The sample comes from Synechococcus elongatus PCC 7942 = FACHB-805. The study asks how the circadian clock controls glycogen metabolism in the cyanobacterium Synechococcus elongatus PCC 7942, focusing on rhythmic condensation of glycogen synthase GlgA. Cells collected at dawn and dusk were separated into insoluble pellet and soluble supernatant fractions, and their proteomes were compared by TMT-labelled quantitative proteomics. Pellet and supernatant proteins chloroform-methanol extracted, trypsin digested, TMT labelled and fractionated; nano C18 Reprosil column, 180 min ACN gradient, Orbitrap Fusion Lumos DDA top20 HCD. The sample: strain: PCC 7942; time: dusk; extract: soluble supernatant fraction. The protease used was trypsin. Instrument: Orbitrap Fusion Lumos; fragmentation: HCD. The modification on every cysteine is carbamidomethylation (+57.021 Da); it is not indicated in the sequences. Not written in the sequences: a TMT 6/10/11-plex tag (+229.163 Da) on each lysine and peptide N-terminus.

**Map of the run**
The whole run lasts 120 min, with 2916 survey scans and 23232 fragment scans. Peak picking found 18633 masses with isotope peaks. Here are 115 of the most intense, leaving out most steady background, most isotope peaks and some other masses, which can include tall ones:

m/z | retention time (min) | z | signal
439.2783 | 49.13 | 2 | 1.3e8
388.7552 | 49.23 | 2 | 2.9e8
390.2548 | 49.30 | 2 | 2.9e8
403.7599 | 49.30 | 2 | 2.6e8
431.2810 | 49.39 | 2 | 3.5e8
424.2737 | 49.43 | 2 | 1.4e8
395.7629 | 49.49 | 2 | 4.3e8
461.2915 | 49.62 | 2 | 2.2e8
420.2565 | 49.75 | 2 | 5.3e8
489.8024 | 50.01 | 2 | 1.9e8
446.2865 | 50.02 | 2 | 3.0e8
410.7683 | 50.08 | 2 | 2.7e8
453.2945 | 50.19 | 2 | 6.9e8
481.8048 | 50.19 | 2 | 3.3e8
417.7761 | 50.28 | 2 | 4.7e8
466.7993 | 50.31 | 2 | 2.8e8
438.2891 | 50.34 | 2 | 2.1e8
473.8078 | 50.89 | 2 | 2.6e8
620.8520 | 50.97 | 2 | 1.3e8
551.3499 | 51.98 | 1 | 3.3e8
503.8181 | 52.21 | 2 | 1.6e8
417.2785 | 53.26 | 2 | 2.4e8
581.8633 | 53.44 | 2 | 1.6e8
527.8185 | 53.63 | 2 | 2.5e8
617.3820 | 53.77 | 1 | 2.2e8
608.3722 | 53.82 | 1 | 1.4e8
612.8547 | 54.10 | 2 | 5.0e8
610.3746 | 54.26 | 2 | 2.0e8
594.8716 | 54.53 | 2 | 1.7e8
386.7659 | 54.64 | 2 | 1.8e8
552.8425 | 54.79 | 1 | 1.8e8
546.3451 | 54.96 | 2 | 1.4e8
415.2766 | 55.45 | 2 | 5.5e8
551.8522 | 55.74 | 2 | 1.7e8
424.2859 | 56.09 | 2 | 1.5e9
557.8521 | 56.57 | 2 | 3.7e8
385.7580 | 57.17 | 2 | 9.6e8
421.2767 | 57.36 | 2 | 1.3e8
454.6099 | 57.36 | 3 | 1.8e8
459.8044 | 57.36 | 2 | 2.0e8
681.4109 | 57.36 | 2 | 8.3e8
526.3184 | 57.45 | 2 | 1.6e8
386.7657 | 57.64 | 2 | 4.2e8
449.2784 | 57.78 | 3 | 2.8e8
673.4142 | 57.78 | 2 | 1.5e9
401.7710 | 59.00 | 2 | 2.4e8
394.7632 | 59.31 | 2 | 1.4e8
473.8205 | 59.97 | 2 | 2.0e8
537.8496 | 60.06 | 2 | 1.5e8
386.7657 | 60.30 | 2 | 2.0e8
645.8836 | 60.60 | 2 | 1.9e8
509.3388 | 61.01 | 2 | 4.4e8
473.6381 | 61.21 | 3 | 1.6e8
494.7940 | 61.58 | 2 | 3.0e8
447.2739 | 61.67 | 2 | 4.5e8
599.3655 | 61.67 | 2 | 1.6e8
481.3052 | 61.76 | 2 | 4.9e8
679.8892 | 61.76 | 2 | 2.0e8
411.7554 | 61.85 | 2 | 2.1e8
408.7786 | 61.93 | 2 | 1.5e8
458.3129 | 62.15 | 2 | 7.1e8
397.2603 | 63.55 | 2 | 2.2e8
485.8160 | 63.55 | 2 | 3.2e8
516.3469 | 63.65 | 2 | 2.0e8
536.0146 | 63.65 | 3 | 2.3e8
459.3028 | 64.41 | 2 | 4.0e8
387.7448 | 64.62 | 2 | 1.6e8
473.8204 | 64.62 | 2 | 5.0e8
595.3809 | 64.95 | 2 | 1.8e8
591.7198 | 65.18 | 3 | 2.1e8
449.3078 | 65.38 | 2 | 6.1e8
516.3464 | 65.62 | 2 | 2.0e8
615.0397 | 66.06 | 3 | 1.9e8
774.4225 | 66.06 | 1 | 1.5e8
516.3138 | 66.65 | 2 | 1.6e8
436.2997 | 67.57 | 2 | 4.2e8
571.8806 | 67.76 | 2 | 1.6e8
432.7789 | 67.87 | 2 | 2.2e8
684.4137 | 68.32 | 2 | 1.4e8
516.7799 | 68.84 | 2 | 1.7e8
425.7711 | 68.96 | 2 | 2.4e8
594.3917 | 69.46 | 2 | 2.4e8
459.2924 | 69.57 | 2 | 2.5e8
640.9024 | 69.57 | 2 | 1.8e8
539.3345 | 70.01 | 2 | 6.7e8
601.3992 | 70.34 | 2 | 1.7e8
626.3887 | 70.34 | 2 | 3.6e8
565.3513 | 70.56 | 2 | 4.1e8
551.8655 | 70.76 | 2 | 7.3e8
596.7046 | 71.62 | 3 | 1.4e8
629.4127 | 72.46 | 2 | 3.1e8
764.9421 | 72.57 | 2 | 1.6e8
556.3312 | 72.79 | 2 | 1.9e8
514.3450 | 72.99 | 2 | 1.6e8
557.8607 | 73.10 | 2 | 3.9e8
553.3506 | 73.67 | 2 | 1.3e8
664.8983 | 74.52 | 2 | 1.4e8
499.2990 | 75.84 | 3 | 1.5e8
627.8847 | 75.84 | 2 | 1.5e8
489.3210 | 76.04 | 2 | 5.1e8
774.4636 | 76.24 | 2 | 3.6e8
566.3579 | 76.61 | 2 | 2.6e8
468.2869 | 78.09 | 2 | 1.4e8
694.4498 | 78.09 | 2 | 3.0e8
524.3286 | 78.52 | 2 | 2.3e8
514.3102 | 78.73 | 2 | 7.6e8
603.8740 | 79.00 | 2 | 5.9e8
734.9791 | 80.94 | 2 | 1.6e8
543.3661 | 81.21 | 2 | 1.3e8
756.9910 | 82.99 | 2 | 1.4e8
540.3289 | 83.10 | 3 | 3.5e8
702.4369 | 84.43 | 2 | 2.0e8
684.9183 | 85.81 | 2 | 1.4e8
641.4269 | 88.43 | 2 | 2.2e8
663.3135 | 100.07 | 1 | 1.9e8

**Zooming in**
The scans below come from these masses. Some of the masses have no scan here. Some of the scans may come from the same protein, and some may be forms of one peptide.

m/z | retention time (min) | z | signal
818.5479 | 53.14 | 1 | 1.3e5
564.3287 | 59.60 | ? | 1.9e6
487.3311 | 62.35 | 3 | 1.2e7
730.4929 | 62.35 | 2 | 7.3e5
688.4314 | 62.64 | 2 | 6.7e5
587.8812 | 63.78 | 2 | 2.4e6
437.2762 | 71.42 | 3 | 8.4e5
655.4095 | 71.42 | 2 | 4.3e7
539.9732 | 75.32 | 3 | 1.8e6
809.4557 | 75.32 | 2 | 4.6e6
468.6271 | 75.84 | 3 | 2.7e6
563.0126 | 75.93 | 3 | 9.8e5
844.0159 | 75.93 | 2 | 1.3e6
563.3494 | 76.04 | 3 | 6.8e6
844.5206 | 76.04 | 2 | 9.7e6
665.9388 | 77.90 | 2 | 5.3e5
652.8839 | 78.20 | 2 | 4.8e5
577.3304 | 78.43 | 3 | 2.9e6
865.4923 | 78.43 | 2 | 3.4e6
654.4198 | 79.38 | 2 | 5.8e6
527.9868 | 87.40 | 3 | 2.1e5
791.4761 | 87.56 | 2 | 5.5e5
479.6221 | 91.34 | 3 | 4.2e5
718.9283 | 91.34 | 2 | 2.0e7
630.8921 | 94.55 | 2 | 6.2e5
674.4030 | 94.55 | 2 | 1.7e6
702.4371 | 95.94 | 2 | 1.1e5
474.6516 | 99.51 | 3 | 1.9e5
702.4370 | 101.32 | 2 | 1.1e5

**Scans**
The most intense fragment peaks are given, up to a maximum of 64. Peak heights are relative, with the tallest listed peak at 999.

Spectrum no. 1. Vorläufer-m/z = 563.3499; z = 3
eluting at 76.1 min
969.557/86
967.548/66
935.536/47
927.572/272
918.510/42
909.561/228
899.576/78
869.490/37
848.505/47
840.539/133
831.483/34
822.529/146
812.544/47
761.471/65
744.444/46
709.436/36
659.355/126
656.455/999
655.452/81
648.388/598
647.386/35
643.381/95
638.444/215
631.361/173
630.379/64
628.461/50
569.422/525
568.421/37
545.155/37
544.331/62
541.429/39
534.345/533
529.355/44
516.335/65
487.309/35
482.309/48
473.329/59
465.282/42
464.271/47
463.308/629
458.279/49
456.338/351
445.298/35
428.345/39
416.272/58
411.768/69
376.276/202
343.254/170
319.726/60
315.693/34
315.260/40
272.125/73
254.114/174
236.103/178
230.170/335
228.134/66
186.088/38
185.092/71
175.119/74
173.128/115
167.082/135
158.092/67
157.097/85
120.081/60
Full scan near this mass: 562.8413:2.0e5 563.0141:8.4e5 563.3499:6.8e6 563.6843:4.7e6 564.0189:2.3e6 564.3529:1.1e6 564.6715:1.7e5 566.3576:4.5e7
Sequence: ILLSPSSLNASK, very strong
Protein: Probable cell division inhibitor MinD (Synpcc7942_0220, Q31RR7)
Fragment ions: 157.097 [internal-SP-CO], 158.092 [internal-NA-CO], 167.082 [internal-SP-H2O], 185.092 [internal-SP], 186.088 [internal-NA], 228.134 [internal-LN], 230.170 [cleaved tag], 254.114 [internal-SPS-H2O], 272.125 [internal-SPS], 315.260 [a1], 315.693 [y4-H2O²⁺], 343.254 [b1], 376.276 [y1], 428.345 [a2], 445.298 [y2-H2O], 456.338 [b2], 463.308 [y2], 516.335 [y3-H2O], 534.345 [y3], 541.429 [a3], 569.422 [b3], 628.461 [a4], 630.379 [y4-H2O], 631.361 [y4-NH3], 638.444 [b4-H2O], 648.388 [y4], 656.455 [b4], 744.444 [y5-NH3], 761.471 [y5], 812.544 [a6], 822.529 [b6-H2O], 831.483 [y6-NH3], 840.539 [b6], 848.505 [y6], 899.576 [a7], 909.561 [b7-H2O], 918.510 [y7-NH3], 927.572 [b7], 935.536 [y7]

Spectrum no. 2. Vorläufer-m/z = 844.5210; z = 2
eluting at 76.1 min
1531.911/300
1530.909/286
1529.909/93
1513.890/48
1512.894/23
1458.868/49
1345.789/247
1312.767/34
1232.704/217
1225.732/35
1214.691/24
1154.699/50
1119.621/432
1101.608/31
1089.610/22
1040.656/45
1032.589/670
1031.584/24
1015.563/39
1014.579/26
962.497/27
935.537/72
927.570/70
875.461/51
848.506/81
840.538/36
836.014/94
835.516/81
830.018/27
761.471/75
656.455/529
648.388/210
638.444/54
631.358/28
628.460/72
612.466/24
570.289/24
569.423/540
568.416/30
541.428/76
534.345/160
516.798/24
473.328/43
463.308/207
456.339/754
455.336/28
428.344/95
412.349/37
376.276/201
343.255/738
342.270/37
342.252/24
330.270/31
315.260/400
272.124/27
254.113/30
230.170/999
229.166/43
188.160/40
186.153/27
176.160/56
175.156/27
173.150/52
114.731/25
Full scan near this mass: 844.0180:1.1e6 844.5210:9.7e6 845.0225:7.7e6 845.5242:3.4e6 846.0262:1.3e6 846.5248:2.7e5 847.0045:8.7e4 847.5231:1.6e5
Same neutral mass as scan 1, in a different charge state and at about the same time. The peaks in common include that scan's b7, y1, y2, y3, y4, y5, y6 and y7.
Sequence: ILLSPSSLNASK, very strong
Protein: Probable cell division inhibitor MinD (Synpcc7942_0220, Q31RR7)
Fragment ions: 230.170 [cleaved tag], 254.113 [internal-SPS-H2O], 272.124 [internal-SPS], 315.260 [a1], 343.255 [b1], 376.276 [y1], 428.344 [a2], 456.339 [b2], 463.308 [y2], 516.798 [y8²⁺], 534.345 [y3], 541.428 [a3], 569.423 [b3], 570.289 [internal-PSSLNA], 628.460 [a4], 631.358 [y4-NH3], 638.444 [b4-H2O], 648.388 [y4], 656.455 [b4], 761.471 [y5], 835.516 [precursor-H2O²⁺], 836.014 [precursor-NH3²⁺], 840.538 [b6], 848.506 [y6], 927.570 [b7], 935.537 [y7], 1014.579 [y8-H2O], 1015.563 [y8-NH3], 1032.589 [y8], 1040.656 [b8], 1101.608 [y9-H2O], 1119.621 [y9], 1154.699 [b9], 1214.691 [y10-H2O], 1225.732 [b10], 1232.704 [y10], 1312.767 [b11], 1345.789 [y11]

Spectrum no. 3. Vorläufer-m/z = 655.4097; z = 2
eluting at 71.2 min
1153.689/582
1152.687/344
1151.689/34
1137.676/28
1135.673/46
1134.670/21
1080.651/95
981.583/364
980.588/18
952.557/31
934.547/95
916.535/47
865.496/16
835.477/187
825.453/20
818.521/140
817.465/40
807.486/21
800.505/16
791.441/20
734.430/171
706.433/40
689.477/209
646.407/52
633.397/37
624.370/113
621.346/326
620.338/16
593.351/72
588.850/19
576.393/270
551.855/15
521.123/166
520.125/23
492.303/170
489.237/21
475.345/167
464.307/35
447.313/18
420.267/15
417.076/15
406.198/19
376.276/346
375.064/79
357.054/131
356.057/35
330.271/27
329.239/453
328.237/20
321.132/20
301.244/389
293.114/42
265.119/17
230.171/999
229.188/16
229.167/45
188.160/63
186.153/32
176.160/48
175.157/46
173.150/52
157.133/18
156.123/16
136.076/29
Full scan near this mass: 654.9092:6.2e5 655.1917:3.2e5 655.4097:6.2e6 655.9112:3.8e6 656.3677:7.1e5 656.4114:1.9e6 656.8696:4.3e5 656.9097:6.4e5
Sequence: VYELTVK, very strong
Protein: Malate dehydrogenase (Oxaloacetate decarboxylating) (Synpcc7942_1297, Q31NP2)
Fragment ions: 136.076 [imm. Y], 230.171 [cleaved tag], 265.119 [internal-YE-CO], 293.114 [internal-YE], 301.244 [a1], 329.239 [b1], 376.276 [y1], 406.198 [internal-YEL], 464.307 [a2], 475.345 [y2], 492.303 [b2], 576.393 [y3], 593.351 [a3], 621.346 [b3], 646.407 [precursor-H2O²⁺], 689.477 [y4], 706.433 [a4], 734.430 [b4], 800.505 [y5-H2O], 807.486 [a5], 817.465 [b5-H2O], 818.521 [y5], 835.477 [b5], 916.535 [b6-H2O], 934.547 [b6], 981.583 [y6]

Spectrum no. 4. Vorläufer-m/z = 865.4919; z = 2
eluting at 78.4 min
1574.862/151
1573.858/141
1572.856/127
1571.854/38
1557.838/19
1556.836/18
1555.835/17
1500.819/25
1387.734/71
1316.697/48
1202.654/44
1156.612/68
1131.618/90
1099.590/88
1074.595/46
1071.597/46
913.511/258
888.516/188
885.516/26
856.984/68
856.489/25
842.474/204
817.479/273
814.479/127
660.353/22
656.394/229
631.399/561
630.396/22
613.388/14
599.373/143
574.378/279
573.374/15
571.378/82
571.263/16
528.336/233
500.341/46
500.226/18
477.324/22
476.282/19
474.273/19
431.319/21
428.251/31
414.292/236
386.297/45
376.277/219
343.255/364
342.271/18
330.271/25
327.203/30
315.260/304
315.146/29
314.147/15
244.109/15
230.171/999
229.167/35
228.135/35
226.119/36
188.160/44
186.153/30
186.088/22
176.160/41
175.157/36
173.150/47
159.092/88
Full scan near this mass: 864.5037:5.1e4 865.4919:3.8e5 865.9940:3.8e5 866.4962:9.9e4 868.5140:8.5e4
Sequence: IANAGWAWGPTK, very strong
Protein: Uncharacterized protein SEN0022 (SEN0022, Q8GJL8)
Fragment ions: 159.092 [imm. W], 186.088 [internal-AN], 230.171 [cleaved tag], 244.109 [internal-GW], 314.147 [internal-ANAG], 315.146 [internal-AGW], 315.260 [a1], 343.255 [b1], 376.277 [y1], 386.297 [a2], 414.292 [b2], 477.324 [y2], 500.341 [a3], 528.336 [b3], 571.378 [a4], 574.378 [y3], 599.373 [b4], 613.388 [y4-H2O], 631.399 [y4], 656.394 [b5], 814.479 [a6], 817.479 [y5], 842.474 [b6], 856.489 [precursor-H2O²⁺], 856.984 [precursor-NH3²⁺], 885.516 [a7], 888.516 [y6], 913.511 [b7], 1071.597 [a8], 1074.595 [y7], 1099.590 [b8], 1131.618 [y8], 1156.612 [b9], 1202.654 [y9], 1316.697 [y10], 1387.734 [y11]

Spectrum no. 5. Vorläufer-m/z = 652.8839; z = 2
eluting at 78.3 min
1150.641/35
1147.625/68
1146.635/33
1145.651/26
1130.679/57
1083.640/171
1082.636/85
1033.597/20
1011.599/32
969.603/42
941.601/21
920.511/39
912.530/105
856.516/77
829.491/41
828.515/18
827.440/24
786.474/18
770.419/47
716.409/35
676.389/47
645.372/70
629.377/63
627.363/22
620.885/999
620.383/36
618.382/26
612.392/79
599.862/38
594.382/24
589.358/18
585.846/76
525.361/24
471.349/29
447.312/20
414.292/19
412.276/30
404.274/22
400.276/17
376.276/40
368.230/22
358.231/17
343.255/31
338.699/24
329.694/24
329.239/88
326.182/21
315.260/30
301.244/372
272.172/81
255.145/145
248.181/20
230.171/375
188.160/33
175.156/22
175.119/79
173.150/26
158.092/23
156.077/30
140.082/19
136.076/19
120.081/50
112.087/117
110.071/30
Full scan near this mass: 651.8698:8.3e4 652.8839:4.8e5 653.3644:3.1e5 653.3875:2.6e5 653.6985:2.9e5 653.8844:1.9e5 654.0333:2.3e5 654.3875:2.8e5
Sequence: VM[+15.9949]LSPFLPR, very strong
Protein: Peptidoglycan glycosyltransferase (Synpcc7942_0482, Q31R05)
Fragment ions: 112.087 [imm. R-NH3], 120.081 [imm. F], 158.092 [y1-NH3], 175.119 [y1], 230.171 [cleaved tag], 255.145 [y2-NH3], 272.172 [y2], 301.244 [a1], 329.239 [b1], 368.230 [y3-NH3], 412.276 [b2-CH4SO], 525.361 [b3-CH4SO], 589.358 [b3], 612.392 [b4-CH4SO], 620.885 [precursor-CH4SO²⁺], 629.377 [y5], 676.389 [b4], 716.409 [y6], 829.491 [y7], 856.516 [b6-CH4SO], 912.530 [y8-CH4SO], 920.511 [b6], 969.603 [b7-CH4SO], 1033.597 [b7]

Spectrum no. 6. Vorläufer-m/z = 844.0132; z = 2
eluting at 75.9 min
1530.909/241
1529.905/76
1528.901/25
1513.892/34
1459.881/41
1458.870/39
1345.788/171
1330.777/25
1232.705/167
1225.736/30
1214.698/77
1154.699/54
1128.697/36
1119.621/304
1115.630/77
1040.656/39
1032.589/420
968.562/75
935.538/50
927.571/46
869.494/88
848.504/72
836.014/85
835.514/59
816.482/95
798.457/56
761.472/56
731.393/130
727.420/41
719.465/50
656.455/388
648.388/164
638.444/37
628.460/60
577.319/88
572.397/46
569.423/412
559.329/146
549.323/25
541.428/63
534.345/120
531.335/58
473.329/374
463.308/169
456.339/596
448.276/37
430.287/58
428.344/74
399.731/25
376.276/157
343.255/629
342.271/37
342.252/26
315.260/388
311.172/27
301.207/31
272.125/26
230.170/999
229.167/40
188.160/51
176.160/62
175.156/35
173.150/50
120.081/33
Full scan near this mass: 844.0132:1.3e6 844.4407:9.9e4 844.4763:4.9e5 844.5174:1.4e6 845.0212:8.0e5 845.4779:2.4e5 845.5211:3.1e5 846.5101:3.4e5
Sequence: ISEPAAAVFVPK, very strong
Protein: DUF3352 domain-containing protein (Synpcc7942_0614, Q31QM3)
Fragment ions: 120.081 [imm. F], 230.170 [cleaved tag], 311.172 [internal-PAAA], 315.260 [a1], 343.255 [b1], 376.276 [y1], 430.287 [b2], 473.329 [y2], 531.335 [a3], 559.329 [b3], 572.397 [y3], 719.465 [y4], 727.420 [b5], 798.457 [b6], 869.494 [b7], 968.562 [b8], 1115.630 [b9], 1128.697 [y9], 1214.698 [b10]
Likely co-fragmented peptide: ILLSPSSLNASK (2+), giving 456.339 [b2], 463.308 [y2], 534.345 [y3], 569.423 [b3], 648.388 [y4], 656.455 [b4], 761.472 [y5], 848.504 [y6], 927.571 [b7], 935.538 [y7], 1032.589 [y8], 1040.656 [b8], 1119.621 [y9], 1154.699 [b9], 1225.736 [b10], 1232.705 [y10], 1345.788 [y11]

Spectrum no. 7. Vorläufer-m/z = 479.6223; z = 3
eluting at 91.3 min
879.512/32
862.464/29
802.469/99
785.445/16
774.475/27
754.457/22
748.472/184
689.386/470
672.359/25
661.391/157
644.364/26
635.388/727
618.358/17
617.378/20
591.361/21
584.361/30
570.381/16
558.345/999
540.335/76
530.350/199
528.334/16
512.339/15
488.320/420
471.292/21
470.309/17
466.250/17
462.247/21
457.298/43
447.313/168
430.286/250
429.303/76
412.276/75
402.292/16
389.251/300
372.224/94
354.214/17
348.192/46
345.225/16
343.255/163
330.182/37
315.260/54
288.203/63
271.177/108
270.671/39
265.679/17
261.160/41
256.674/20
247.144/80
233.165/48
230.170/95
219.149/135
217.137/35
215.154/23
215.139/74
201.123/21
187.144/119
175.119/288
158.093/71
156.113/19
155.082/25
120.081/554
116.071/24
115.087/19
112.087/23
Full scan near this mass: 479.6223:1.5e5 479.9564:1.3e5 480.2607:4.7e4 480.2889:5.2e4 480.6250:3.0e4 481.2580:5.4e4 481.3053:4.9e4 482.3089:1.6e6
Sequence: LSQMLFVTLR, very strong
Protein: Proline--tRNA ligase (proS, Q31LT0)
Fragment ions: 112.087 [imm. R-NH3], 120.081 [imm. F], 158.093 [y1-NH3], 175.119 [y1], 187.144 [internal-TL-CO], 201.123 [internal-VT], 215.139 [internal-TL], 219.149 [internal-FV-CO], 230.170 [cleaved tag], 233.165 [internal-LF-CO], 247.144 [internal-FV], 261.160 [internal-LF], 271.177 [y2-NH3], 288.203 [y2], 315.260 [a1], 330.182 [internal-FVT-H2O], 343.255 [b1], 348.192 [internal-FVT], 372.224 [y3-NH3], 389.251 [y3], 402.292 [a2], 412.276 [b2-H2O], 430.286 [b2], 470.309 [y4-H2O], 471.292 [y4-NH3], 488.320 [y4], 530.350 [a3], 540.335 [b3-H2O], 558.345 [b3], 617.378 [y5-H2O], 618.358 [y5-NH3], 635.388 [y5], 661.391 [a4], 672.359 [b4-NH3], 689.386 [b4], 748.472 [y6], 774.475 [a5], 785.445 [b5-NH3], 802.469 [b5], 879.512 [y7]

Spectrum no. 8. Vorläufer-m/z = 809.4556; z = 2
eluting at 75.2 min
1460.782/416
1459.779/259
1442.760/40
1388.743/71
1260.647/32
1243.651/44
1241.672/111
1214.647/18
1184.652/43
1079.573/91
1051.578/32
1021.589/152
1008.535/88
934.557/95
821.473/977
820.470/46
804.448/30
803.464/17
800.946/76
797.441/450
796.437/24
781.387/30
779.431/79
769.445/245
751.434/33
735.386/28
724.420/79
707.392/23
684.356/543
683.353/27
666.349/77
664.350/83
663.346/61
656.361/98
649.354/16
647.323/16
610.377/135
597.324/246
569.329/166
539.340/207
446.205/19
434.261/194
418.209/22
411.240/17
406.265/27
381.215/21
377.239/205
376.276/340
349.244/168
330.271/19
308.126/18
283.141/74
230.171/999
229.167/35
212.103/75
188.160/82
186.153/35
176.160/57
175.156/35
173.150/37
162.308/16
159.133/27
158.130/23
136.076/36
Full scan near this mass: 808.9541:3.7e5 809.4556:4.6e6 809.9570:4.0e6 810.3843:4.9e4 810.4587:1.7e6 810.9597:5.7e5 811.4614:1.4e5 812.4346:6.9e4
Sequence: FGYSLPNAYK, very strong
Protein: DUF3318 domain-containing protein (Synpcc7942_0710, Q31QC7)
Fragment ions: 136.076 [imm. Y], 212.103 [internal-PN], 230.171 [cleaved tag], 283.141 [internal-PNA], 308.126 [internal-GYS], 349.244 [a1], 376.276 [y1], 377.239 [b1], 406.265 [a2], 411.240 [y5²⁺], 434.261 [b2], 446.205 [internal-PNAY], 539.340 [y2], 569.329 [a3], 597.324 [b3], 610.377 [y3], 656.361 [a4], 666.349 [b4-H2O], 684.356 [b4], 707.392 [y4-NH3], 724.420 [y4], 769.445 [a5], 779.431 [b5-H2O], 797.441 [b5], 800.946 [precursor-NH3²⁺], 804.448 [y5-NH3], 821.473 [y5], 934.557 [y6], 1008.535 [b7], 1021.589 [y7], 1051.578 [a8], 1079.573 [b8], 1184.652 [y8], 1241.672 [y9]

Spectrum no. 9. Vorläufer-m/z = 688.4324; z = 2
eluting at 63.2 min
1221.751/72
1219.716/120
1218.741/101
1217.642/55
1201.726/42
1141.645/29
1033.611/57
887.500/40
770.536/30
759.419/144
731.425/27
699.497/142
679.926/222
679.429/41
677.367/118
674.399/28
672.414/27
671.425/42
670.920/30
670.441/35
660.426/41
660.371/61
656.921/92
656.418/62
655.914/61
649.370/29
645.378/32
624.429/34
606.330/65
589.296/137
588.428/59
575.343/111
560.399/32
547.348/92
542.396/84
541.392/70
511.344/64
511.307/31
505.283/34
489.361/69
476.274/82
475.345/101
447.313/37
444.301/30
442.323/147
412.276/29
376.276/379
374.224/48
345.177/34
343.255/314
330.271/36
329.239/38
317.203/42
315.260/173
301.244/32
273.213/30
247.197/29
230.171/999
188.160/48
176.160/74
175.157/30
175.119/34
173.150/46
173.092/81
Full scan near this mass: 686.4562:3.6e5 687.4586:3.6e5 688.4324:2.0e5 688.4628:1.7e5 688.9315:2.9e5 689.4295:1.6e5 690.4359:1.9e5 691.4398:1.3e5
Sequence: SSTTAPILK, very strong
Protein: Possible DNA polymerase (Synpcc7942_0186, Q31RV1)
Fragment ions: 230.171 [cleaved tag], 317.203 [b1], 376.276 [y1], 489.361 [y2], 505.283 [b3], 606.330 [b4], 649.370 [a5], 677.367 [b5], 679.429 [precursor-H2O²⁺], 679.926 [precursor-NH3²⁺], 699.497 [y4], 770.536 [y5], 887.500 [b7]

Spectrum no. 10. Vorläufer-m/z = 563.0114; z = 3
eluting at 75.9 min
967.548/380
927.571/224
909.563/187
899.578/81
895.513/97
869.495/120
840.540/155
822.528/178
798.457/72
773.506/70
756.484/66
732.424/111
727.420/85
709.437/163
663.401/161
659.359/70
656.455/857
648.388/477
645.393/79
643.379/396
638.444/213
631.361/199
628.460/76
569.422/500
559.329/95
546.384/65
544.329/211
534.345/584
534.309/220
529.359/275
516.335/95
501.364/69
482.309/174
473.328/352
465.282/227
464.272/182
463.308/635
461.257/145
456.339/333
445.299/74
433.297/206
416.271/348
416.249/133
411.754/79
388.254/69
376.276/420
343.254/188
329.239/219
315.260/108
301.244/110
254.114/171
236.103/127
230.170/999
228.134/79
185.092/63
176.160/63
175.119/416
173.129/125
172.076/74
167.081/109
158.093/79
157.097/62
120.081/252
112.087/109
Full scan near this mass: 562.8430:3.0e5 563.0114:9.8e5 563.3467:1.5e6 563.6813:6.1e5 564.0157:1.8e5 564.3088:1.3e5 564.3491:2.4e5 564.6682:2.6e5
The same neutral mass as scan 6, at another charge and at about the same time. The peaks in common include that scan's b1, b3, b5, b6, b7, y1 and y2.
Sequence: ISEPAAAVFVPK, strong
Protein: DUF3352 domain-containing protein (Synpcc7942_0614, Q31QM3)
Fragment ions: 120.081 [imm. F], 230.170 [cleaved tag], 315.260 [a1], 343.254 [b1], 376.276 [y1], 473.328 [y2], 559.329 [b3], 727.420 [b5], 798.457 [b6], 869.495 [b7]
Likely co-fragmented peptide: ILLSPSSLNASK (3+), giving 456.339 [b2], 463.308 [y2], 534.345 [y3], 569.422 [b3], 648.388 [y4], 656.455 [b4], 840.540 [b6], 927.571 [b7]

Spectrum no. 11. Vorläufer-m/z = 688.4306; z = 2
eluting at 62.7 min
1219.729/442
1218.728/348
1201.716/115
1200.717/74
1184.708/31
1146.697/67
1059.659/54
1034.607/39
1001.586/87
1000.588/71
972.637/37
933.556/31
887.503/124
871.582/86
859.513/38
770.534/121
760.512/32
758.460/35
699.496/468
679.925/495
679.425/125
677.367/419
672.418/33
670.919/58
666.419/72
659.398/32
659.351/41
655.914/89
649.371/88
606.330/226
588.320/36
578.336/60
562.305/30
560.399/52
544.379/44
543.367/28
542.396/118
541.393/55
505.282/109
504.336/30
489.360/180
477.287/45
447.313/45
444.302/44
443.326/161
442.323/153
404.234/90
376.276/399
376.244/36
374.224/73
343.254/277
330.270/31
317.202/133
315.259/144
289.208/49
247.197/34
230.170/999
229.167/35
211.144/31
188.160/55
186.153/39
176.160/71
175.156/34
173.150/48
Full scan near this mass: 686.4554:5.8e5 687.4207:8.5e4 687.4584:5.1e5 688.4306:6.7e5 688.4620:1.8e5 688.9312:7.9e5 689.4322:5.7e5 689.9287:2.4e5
Same precursor as scan 9. Shared peaks include that scan's b3, b4, b5, b7, y1, y2, y4 and y5.
Sequence: SSTTAPILK, very strong
Protein: Possible DNA polymerase (Synpcc7942_0186, Q31RV1)
Fragment ions: 211.144 [internal-PI], 230.170 [cleaved tag], 289.208 [a1], 317.202 [b1], 376.244 [a2], 376.276 [y1], 404.234 [b2], 477.287 [a3], 489.360 [y2], 505.282 [b3], 578.336 [a4], 588.320 [b4-H2O], 606.330 [b4], 649.371 [a5], 659.351 [b5-H2O], 677.367 [b5], 679.425 [precursor-H2O²⁺], 679.925 [precursor-NH3²⁺], 699.496 [y4], 770.534 [y5], 859.513 [a7], 871.582 [y6], 887.503 [b7], 972.637 [y7], 1000.588 [b8], 1001.586 [b8 iso1], 1059.659 [y8]

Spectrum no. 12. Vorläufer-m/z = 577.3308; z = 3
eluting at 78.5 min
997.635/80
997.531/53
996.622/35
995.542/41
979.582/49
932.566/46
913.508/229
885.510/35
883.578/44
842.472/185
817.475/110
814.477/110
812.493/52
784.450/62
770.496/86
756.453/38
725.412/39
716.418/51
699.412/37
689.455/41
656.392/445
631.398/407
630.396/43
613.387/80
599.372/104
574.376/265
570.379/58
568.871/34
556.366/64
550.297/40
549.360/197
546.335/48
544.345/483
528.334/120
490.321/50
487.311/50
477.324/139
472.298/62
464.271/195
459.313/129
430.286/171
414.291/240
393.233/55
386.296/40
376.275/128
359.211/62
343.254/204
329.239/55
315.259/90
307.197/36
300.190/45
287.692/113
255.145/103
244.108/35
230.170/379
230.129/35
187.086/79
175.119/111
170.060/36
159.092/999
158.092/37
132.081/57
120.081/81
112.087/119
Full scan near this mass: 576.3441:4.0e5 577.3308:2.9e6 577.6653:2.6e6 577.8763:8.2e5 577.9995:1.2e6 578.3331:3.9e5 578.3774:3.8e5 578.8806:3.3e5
The same neutral mass as scan 4, in a different charge state and at about the same time. The peaks in common include scan 4's b5, b6, b7, y1, y2, y3, y4 and y5.
Sequence: IANAGWAWGPTK, very strong
Protein: Uncharacterized protein SEN0022 (SEN0022, Q8GJL8)
Fragment ions: 159.092 [imm. W], 230.170 [cleaved tag], 244.108 [internal-GW], 287.692 [y3²⁺], 307.197 [y4-H2O²⁺], 315.259 [a1], 343.254 [b1], 376.275 [y1], 386.296 [a2], 414.291 [b2], 459.313 [y2-H2O], 477.324 [y2], 528.334 [b3], 556.366 [y3-H2O], 574.376 [y3], 599.372 [b4], 613.387 [y4-H2O], 631.398 [y4], 656.392 [b5], 814.477 [a6], 817.475 [y5], 842.472 [b6], 885.510 [a7], 913.508 [b7]

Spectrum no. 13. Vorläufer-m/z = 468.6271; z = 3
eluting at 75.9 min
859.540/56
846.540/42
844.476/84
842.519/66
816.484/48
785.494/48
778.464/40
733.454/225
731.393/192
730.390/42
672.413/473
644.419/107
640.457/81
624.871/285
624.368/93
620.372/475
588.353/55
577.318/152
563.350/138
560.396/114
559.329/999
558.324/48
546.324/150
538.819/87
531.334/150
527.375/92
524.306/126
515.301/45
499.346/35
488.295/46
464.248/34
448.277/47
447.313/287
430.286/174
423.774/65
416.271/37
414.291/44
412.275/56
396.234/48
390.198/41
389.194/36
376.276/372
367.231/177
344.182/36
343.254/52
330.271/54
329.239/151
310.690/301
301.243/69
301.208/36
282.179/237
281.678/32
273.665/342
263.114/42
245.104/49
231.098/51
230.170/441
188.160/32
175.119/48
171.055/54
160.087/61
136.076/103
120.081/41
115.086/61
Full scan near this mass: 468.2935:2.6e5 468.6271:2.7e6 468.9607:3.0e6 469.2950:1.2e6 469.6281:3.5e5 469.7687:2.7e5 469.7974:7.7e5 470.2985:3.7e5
Sequence: VTEILGWK, very strong
Protein: Inorganic pyrophosphatase (ppa, Q31NF6)
Fragment ions: 230.170 [cleaved tag], 281.678 [y2²⁺], 301.243 [a1], 329.239 [b1], 344.182 [internal-TEI], 376.276 [y1], 412.275 [b2-H2O], 430.286 [b2], 531.334 [a3], 559.329 [b3], 644.419 [a4], 672.413 [b4], 785.494 [b5], 842.519 [b6]

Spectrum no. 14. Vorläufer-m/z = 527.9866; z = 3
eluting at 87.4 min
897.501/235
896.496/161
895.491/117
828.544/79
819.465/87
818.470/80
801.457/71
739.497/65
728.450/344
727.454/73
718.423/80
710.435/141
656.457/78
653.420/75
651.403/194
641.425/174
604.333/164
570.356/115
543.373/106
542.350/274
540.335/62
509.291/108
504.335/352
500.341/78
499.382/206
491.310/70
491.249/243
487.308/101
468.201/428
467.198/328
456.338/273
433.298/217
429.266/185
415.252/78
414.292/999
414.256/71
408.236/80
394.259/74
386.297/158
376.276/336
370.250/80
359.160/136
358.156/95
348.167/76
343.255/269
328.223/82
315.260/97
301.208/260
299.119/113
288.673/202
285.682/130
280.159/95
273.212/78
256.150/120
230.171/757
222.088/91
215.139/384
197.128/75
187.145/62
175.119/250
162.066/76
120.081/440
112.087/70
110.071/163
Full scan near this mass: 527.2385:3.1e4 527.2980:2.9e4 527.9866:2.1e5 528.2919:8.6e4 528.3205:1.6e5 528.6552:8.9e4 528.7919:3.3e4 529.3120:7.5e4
Sequence: M[+15.9949]NILTLFQK, very strong
Protein: Biopolymer transport ExbB like protein (Synpcc7942_2429, Q31KG0)
Fragment ions: 120.081 [imm. F], 230.171 [cleaved tag], 376.276 [y1], 487.308 [y2-NH3], 491.249 [b2], 504.335 [y2], 540.335 [b3-CH4SO], 604.333 [b3], 651.403 [y3], 653.420 [b4-CH4SO], 818.470 [b5]

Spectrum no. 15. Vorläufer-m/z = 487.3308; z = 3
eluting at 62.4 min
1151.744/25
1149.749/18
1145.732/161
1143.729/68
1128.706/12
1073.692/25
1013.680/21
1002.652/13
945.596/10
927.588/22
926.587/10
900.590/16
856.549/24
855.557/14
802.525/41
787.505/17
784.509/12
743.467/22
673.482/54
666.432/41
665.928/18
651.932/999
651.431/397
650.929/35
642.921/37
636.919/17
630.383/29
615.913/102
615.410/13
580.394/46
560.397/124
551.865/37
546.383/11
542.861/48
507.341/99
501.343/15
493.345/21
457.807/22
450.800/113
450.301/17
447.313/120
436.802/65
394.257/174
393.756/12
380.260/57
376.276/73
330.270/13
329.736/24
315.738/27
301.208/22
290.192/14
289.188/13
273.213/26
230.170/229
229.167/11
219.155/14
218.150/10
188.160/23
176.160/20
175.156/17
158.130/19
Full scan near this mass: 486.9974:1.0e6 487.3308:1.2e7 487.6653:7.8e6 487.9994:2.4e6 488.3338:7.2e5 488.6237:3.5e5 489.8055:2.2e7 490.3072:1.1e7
Sequence: AKEILAK, very strong
Protein: Small ribosomal subunit protein uS13 (rpsM, Q31L28)
Fragment ions: 230.170 [cleaved tag], 273.213 [a1], 301.208 [b1], 329.736 [b2²⁺], 376.276 [y1], 394.257 [b3²⁺], 447.313 [y2], 450.800 [b4²⁺], 507.341 [b5²⁺], 542.861 [b6²⁺], 560.397 [y3], 580.394 [y6²⁺], 673.482 [y4], 784.509 [y5-H2O], 787.505 [b3], 802.525 [y5], 900.590 [b4], 1013.680 [b5]

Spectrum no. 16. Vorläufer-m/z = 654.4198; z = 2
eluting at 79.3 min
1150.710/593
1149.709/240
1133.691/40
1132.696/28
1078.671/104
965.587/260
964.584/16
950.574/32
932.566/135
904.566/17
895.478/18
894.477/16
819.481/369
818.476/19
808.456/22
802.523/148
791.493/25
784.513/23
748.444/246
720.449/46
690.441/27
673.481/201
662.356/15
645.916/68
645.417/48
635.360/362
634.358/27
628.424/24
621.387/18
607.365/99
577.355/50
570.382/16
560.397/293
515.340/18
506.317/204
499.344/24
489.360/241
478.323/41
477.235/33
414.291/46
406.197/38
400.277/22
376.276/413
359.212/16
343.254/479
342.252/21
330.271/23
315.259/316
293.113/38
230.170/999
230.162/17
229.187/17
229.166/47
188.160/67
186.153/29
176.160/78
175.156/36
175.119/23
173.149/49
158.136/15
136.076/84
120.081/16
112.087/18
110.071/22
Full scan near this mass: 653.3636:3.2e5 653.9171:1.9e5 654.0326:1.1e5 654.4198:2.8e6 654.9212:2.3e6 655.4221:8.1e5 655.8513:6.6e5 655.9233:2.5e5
Sequence: LYELAIK, very strong
Protein: Prolyl 4-hydroxylase, alpha subunit (SEA0046, Q8GIS6)
Fragment ions: 136.076 [imm. Y], 230.170 [cleaved tag], 293.113 [internal-YE], 315.259 [a1], 343.254 [b1], 376.276 [y1], 406.197 [internal-YEL], 477.235 [internal-YELA], 478.323 [a2], 489.360 [y2], 506.317 [b2], 560.397 [y3], 607.365 [a3], 635.360 [b3], 645.417 [precursor-H2O²⁺], 645.916 [precursor-H2O²⁺ iso1], 673.481 [y4], 720.449 [a4], 748.444 [b4], 784.513 [y5-H2O], 791.493 [a5], 802.523 [y5], 819.481 [b5], 904.566 [a6], 932.566 [b6], 965.587 [y6]

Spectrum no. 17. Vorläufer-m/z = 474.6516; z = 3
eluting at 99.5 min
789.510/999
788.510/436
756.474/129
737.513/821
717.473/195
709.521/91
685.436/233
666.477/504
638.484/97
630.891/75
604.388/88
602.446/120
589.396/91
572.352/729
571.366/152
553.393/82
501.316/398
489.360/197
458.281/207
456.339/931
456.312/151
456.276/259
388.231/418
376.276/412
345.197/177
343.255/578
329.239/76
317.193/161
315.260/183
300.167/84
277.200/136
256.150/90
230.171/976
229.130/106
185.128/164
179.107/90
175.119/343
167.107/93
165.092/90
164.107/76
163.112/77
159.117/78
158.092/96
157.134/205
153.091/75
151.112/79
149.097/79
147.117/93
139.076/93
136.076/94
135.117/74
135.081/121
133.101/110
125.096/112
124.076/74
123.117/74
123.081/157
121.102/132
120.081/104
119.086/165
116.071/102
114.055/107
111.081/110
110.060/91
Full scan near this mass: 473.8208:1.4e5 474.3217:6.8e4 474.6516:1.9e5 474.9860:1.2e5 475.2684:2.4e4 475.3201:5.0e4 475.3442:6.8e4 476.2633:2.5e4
Sequence: ILPLAIALAAAR, very strong
Protein: Phosphoribosylglycinamide formyltransferase (purN, Q31PN1)
Fragment ions: 157.134 [internal-LA-CO], 158.092 [y1-NH3], 175.119 [y1], 185.128 [internal-LA], 229.130 [y2-NH3], 230.171 [cleaved tag], 300.167 [y3-NH3], 315.260 [a1], 317.193 [y3], 343.255 [b1], 388.231 [y4], 456.339 [b2], 501.316 [y5], 553.393 [b3], 572.352 [y6], 638.484 [a4], 666.477 [b4], 685.436 [y7], 709.521 [a5], 737.513 [b5], 756.474 [y8]

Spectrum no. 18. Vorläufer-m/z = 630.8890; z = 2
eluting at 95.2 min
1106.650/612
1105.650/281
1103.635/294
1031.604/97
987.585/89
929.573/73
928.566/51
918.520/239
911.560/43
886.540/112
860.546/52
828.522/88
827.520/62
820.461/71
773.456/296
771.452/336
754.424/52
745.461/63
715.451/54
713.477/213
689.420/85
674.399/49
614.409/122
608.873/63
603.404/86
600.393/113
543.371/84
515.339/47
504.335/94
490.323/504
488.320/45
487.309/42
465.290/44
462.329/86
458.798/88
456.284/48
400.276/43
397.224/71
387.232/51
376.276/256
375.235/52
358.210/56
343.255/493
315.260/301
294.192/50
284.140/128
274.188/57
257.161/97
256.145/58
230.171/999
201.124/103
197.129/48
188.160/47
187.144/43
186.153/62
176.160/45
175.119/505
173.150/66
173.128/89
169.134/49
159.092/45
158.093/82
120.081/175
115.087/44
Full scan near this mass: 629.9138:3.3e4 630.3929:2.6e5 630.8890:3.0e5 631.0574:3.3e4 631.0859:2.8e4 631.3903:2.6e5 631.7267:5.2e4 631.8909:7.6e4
Sequence: LFPWLTVR, very strong
Protein: Bicarbonate transport ATP-binding protein CmpC (cmpC, Q55107)
Fragment ions: 120.081 [imm. F], 158.093 [y1-NH3], 159.092 [imm. W], 173.128 [internal-TV-CO], 175.119 [y1], 201.124 [internal-TV], 230.171 [cleaved tag], 256.145 [internal-PW-CO], 257.161 [y2-NH3], 274.188 [y2], 284.140 [internal-PW], 315.260 [a1], 343.255 [b1], 358.210 [y3-NH3], 375.235 [y3], 397.224 [internal-PWL], 462.329 [a2], 488.320 [y4], 490.323 [b2], 674.399 [y5], 745.461 [a4], 754.424 [y6-NH3], 771.452 [y6], 773.456 [b4], 886.540 [b5], 918.520 [y7], 987.585 [b6]

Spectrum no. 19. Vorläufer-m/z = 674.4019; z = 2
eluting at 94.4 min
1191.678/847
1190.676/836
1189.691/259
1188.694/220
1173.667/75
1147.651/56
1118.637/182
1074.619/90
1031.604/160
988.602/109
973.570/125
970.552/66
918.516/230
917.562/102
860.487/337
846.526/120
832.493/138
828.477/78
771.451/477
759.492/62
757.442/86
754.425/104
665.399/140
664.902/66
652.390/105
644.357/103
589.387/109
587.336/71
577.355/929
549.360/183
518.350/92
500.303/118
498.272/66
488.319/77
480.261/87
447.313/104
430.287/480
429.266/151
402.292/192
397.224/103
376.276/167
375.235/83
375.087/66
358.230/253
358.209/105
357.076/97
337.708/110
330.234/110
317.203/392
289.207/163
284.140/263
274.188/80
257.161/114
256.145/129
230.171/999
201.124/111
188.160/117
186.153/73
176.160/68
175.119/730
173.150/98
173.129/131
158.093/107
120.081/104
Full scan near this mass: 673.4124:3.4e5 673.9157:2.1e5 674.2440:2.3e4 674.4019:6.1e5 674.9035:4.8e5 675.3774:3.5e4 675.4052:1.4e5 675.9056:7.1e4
Compared with scan 18, the neutral mass is about 87.03 Da heavier. Recurring here: that scan's y1, y2, y3, y4, y6 and y7. Moved by the same mass: scan 18's b1 to 430.287 (b2 here), b2 to 577.355 (b3 here), b4 to 860.487 (b5 here), b5 to 973.570 (b6 here), b6 to 1074.619 (b7 here).
Sequence: SLFPWLTVR, very strong
Protein: Bicarbonate transport ATP-binding protein CmpC (cmpC, Q55107)
Fragment ions: 120.081 [imm. F], 158.093 [y1-NH3], 173.129 [internal-TV-CO], 175.119 [y1], 201.124 [internal-TV], 230.171 [cleaved tag], 256.145 [internal-PW-CO], 257.161 [y2-NH3], 274.188 [y2], 284.140 [internal-PW], 289.207 [a1], 317.203 [b1], 358.209 [y3-NH3], 375.235 [y3], 397.224 [internal-PWL], 402.292 [a2], 430.287 [b2], 488.319 [y4], 498.272 [internal-PWLT], 549.360 [a3], 577.355 [b3], 665.399 [precursor-H2O²⁺], 754.425 [y6-NH3], 771.451 [y6], 832.493 [a5], 860.487 [b5], 918.516 [y7], 973.570 [b6], 1031.604 [y8], 1074.619 [b7]

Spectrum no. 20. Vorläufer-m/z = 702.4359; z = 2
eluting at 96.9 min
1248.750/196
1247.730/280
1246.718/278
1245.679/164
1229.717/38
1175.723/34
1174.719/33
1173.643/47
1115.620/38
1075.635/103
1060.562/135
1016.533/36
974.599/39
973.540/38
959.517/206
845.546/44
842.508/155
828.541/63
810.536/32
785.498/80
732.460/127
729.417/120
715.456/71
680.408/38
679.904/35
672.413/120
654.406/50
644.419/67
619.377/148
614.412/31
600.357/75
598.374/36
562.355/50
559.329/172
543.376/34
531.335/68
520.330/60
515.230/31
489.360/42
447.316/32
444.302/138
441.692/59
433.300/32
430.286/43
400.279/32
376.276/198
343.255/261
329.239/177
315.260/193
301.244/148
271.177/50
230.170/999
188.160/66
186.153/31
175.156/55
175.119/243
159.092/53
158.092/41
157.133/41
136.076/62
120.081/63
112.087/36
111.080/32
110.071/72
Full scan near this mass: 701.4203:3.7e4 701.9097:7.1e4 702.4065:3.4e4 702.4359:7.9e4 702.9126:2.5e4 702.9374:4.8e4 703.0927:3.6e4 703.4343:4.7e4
The same neutral mass as scan 13, in a different charge state, but 21 min later. The peaks in common include scan 13's b1, b2, b3, b4, b5 and y1.
Sequence: VTEILGWK, very strong
Protein: Inorganic pyrophosphatase (ppa, Q31NF6)
Fragment ions: 159.092 [imm. W], 230.170 [cleaved tag], 301.244 [a1], 329.239 [b1], 376.276 [y1], 430.286 [b2], 531.335 [a3], 559.329 [b3], 562.355 [y2], 619.377 [y3], 644.419 [a4], 654.406 [b4-H2O], 672.413 [b4], 732.460 [y4], 785.498 [b5], 845.546 [y5], 1075.635 [y7]

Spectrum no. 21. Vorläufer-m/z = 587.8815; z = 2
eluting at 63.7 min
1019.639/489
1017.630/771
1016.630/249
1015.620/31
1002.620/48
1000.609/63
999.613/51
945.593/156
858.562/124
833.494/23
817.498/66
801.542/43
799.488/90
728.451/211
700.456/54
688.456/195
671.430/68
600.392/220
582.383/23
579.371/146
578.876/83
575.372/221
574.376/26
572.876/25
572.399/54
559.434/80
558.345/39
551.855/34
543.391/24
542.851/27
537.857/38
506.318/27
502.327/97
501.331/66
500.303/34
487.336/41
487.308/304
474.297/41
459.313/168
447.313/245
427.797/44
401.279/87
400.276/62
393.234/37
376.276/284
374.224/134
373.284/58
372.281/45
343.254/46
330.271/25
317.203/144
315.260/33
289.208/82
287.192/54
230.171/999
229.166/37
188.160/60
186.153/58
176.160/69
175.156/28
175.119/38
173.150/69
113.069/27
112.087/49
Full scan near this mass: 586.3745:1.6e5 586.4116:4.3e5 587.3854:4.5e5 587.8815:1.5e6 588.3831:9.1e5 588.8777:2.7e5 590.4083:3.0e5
Sequence: SGLLQAK, very strong
Protein: Phenazine biosynthesis PhzC/PhzF protein (Synpcc7942_1598, Q31MU1)
Fragment ions: 230.171 [cleaved tag], 289.208 [a1], 317.203 [b1], 374.224 [b2], 376.276 [y1], 447.313 [y2], 459.313 [a3], 487.308 [b3], 558.345 [y3-NH3], 572.399 [a4], 575.372 [y3], 578.876 [precursor-H2O²⁺], 579.371 [precursor-NH3²⁺], 582.383 [b4-H2O], 600.392 [b4], 671.430 [y4-NH3], 688.456 [y4], 700.456 [a5], 728.451 [b5], 799.488 [b6], 801.542 [y5], 858.562 [y6]

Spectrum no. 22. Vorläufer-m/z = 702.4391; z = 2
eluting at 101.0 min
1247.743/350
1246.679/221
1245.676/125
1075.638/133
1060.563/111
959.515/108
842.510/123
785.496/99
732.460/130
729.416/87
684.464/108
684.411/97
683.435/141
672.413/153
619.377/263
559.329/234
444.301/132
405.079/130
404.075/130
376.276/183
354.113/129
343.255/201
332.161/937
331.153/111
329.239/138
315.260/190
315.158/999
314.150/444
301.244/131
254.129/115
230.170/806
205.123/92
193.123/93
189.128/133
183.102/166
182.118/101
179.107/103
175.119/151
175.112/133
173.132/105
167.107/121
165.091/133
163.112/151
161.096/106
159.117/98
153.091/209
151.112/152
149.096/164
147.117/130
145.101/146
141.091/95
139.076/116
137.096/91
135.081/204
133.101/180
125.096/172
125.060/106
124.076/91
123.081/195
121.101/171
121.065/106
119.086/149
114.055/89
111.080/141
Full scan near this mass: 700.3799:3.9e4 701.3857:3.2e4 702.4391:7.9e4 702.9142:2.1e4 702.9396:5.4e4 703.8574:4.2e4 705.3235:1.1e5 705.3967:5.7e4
The same neutral mass as scan 13, at another charge, but 25 min later. Shared peaks include that scan's b1, b3, b4, b5 and y1.
Sequence: VTEILGWK, strong
Protein: Inorganic pyrophosphatase (ppa, Q31NF6)
Fragment ions: 230.170 [cleaved tag], 301.244 [a1], 329.239 [b1], 376.276 [y1], 559.329 [b3], 619.377 [y3], 672.413 [b4], 732.460 [y4], 785.496 [b5], 1075.638 [y7]

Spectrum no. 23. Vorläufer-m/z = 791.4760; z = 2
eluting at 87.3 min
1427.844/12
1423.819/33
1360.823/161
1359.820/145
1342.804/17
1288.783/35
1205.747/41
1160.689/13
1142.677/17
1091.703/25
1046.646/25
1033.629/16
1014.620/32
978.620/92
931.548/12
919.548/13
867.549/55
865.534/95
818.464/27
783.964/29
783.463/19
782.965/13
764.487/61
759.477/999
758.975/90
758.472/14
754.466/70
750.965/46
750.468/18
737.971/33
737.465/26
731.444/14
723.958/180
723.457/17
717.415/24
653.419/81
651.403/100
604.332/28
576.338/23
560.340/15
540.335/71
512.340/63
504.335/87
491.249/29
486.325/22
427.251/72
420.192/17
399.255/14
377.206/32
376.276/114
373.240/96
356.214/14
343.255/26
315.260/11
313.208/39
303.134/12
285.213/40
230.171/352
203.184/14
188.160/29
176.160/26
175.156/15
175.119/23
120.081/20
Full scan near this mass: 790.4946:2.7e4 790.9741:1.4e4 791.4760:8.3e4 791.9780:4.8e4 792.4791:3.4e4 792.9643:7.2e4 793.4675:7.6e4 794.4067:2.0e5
The same neutral mass as scan 14, in a different charge state and at about the same time. The peaks in common include that scan's b2, b3, b5, y1, y2 and y3.
Sequence: M[+15.9949]NILTLFQK, very strong
Protein: Biopolymer transport ExbB like protein (Synpcc7942_2429, Q31KG0)
Fragment ions: 120.081 [imm. F], 230.171 [cleaved tag], 376.276 [y1], 377.206 [b1], 427.251 [b2-CH4SO], 486.325 [y2-H2O], 491.249 [b2], 504.335 [y2], 540.335 [b3-CH4SO], 576.338 [a3], 604.332 [b3], 651.403 [y3], 653.419 [b4-CH4SO], 717.415 [b4], 754.466 [b5-CH4SO], 759.477 [precursor-CH4SO²⁺], 764.487 [y4], 782.965 [precursor-NH3²⁺], 783.463 [precursor-NH3²⁺ iso1], 783.964 [precursor-NH3²⁺ iso2], 818.464 [b5], 865.534 [y5], 867.549 [b6-CH4SO], 931.548 [b6], 978.620 [y6], 1014.620 [b7-CH4SO], 1091.703 [y7], 1142.677 [b8-CH4SO], 1205.747 [y8]

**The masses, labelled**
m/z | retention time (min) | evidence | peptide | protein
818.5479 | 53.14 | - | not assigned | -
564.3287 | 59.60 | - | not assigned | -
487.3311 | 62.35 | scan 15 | AKEILAK | rpsM
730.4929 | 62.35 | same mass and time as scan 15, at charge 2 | AKEILAK | rpsM
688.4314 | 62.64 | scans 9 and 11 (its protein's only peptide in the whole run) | SSTTAPILK | Possible DNA polymerase (Q31RV1) (rests on one peptide)
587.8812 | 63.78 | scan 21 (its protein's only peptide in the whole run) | SGLLQAK | Phenazine biosynthesis PhzC/PhzF protein (Q31MU1) (rests on one peptide)
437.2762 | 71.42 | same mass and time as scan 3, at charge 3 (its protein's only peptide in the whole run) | VYELTVK | Malate dehydrogenase (Oxaloacetate decarboxylating) (Q31NP2) (rests on one peptide)
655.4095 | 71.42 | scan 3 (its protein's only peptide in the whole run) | VYELTVK | Malate dehydrogenase (Oxaloacetate decarboxylating) (Q31NP2) (rests on one peptide)
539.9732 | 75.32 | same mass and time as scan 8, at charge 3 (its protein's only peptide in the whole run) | FGYSLPNAYK | DUF3318 domain-containing protein (Q31QC7) (rests on one peptide)
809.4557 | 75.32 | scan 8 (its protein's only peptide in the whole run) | FGYSLPNAYK | DUF3318 domain-containing protein (Q31QC7) (rests on one peptide)
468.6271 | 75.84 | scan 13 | VTEILGWK | ppa
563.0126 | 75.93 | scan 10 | ISEPAAAVFVPK | DUF3352 domain-containing protein (Q31QM3)
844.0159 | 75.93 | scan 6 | ISEPAAAVFVPK | DUF3352 domain-containing protein (Q31QM3)
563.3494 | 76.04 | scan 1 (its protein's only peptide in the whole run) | ILLSPSSLNASK | Probable cell division inhibitor MinD (Q31RR7) (rests on one peptide)
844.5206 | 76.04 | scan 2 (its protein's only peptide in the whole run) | ILLSPSSLNASK | Probable cell division inhibitor MinD (Q31RR7) (rests on one peptide)
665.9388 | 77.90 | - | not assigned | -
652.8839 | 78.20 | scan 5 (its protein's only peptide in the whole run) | VM[+15.9949]LSPFLPR | Peptidoglycan glycosyltransferase (Q31R05) (rests on one peptide)
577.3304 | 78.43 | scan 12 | IANAGWAWGPTK | Uncharacterized protein SEN0022 (Q8GJL8)
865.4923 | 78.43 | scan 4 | IANAGWAWGPTK | Uncharacterized protein SEN0022 (Q8GJL8)
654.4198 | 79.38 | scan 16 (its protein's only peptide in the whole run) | LYELAIK | Prolyl 4-hydroxylase, alpha subunit (Q8GIS6) (rests on one peptide)
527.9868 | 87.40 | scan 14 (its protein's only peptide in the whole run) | M[+15.9949]NILTLFQK | Biopolymer transport ExbB like protein (Q31KG0) (rests on one peptide)
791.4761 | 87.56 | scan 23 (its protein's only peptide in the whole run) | M[+15.9949]NILTLFQK | Biopolymer transport ExbB like protein (Q31KG0) (rests on one peptide)
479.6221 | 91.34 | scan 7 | LSQMLFVTLR | proS
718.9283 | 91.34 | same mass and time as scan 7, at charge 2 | LSQMLFVTLR | proS
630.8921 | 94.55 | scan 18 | LFPWLTVR | cmpC
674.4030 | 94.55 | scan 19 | SLFPWLTVR | cmpC
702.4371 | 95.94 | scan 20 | VTEILGWK | ppa
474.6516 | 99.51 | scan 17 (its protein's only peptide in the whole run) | ILPLAIALAAAR | purN (rests on one peptide)
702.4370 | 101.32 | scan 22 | VTEILGWK | ppa

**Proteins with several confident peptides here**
- Scans 18 and 19: 2 peptides of Bicarbonate transport ATP-binding protein CmpC (cmpC, Q55107). These scans cover residues 88-96 of its 663 residues.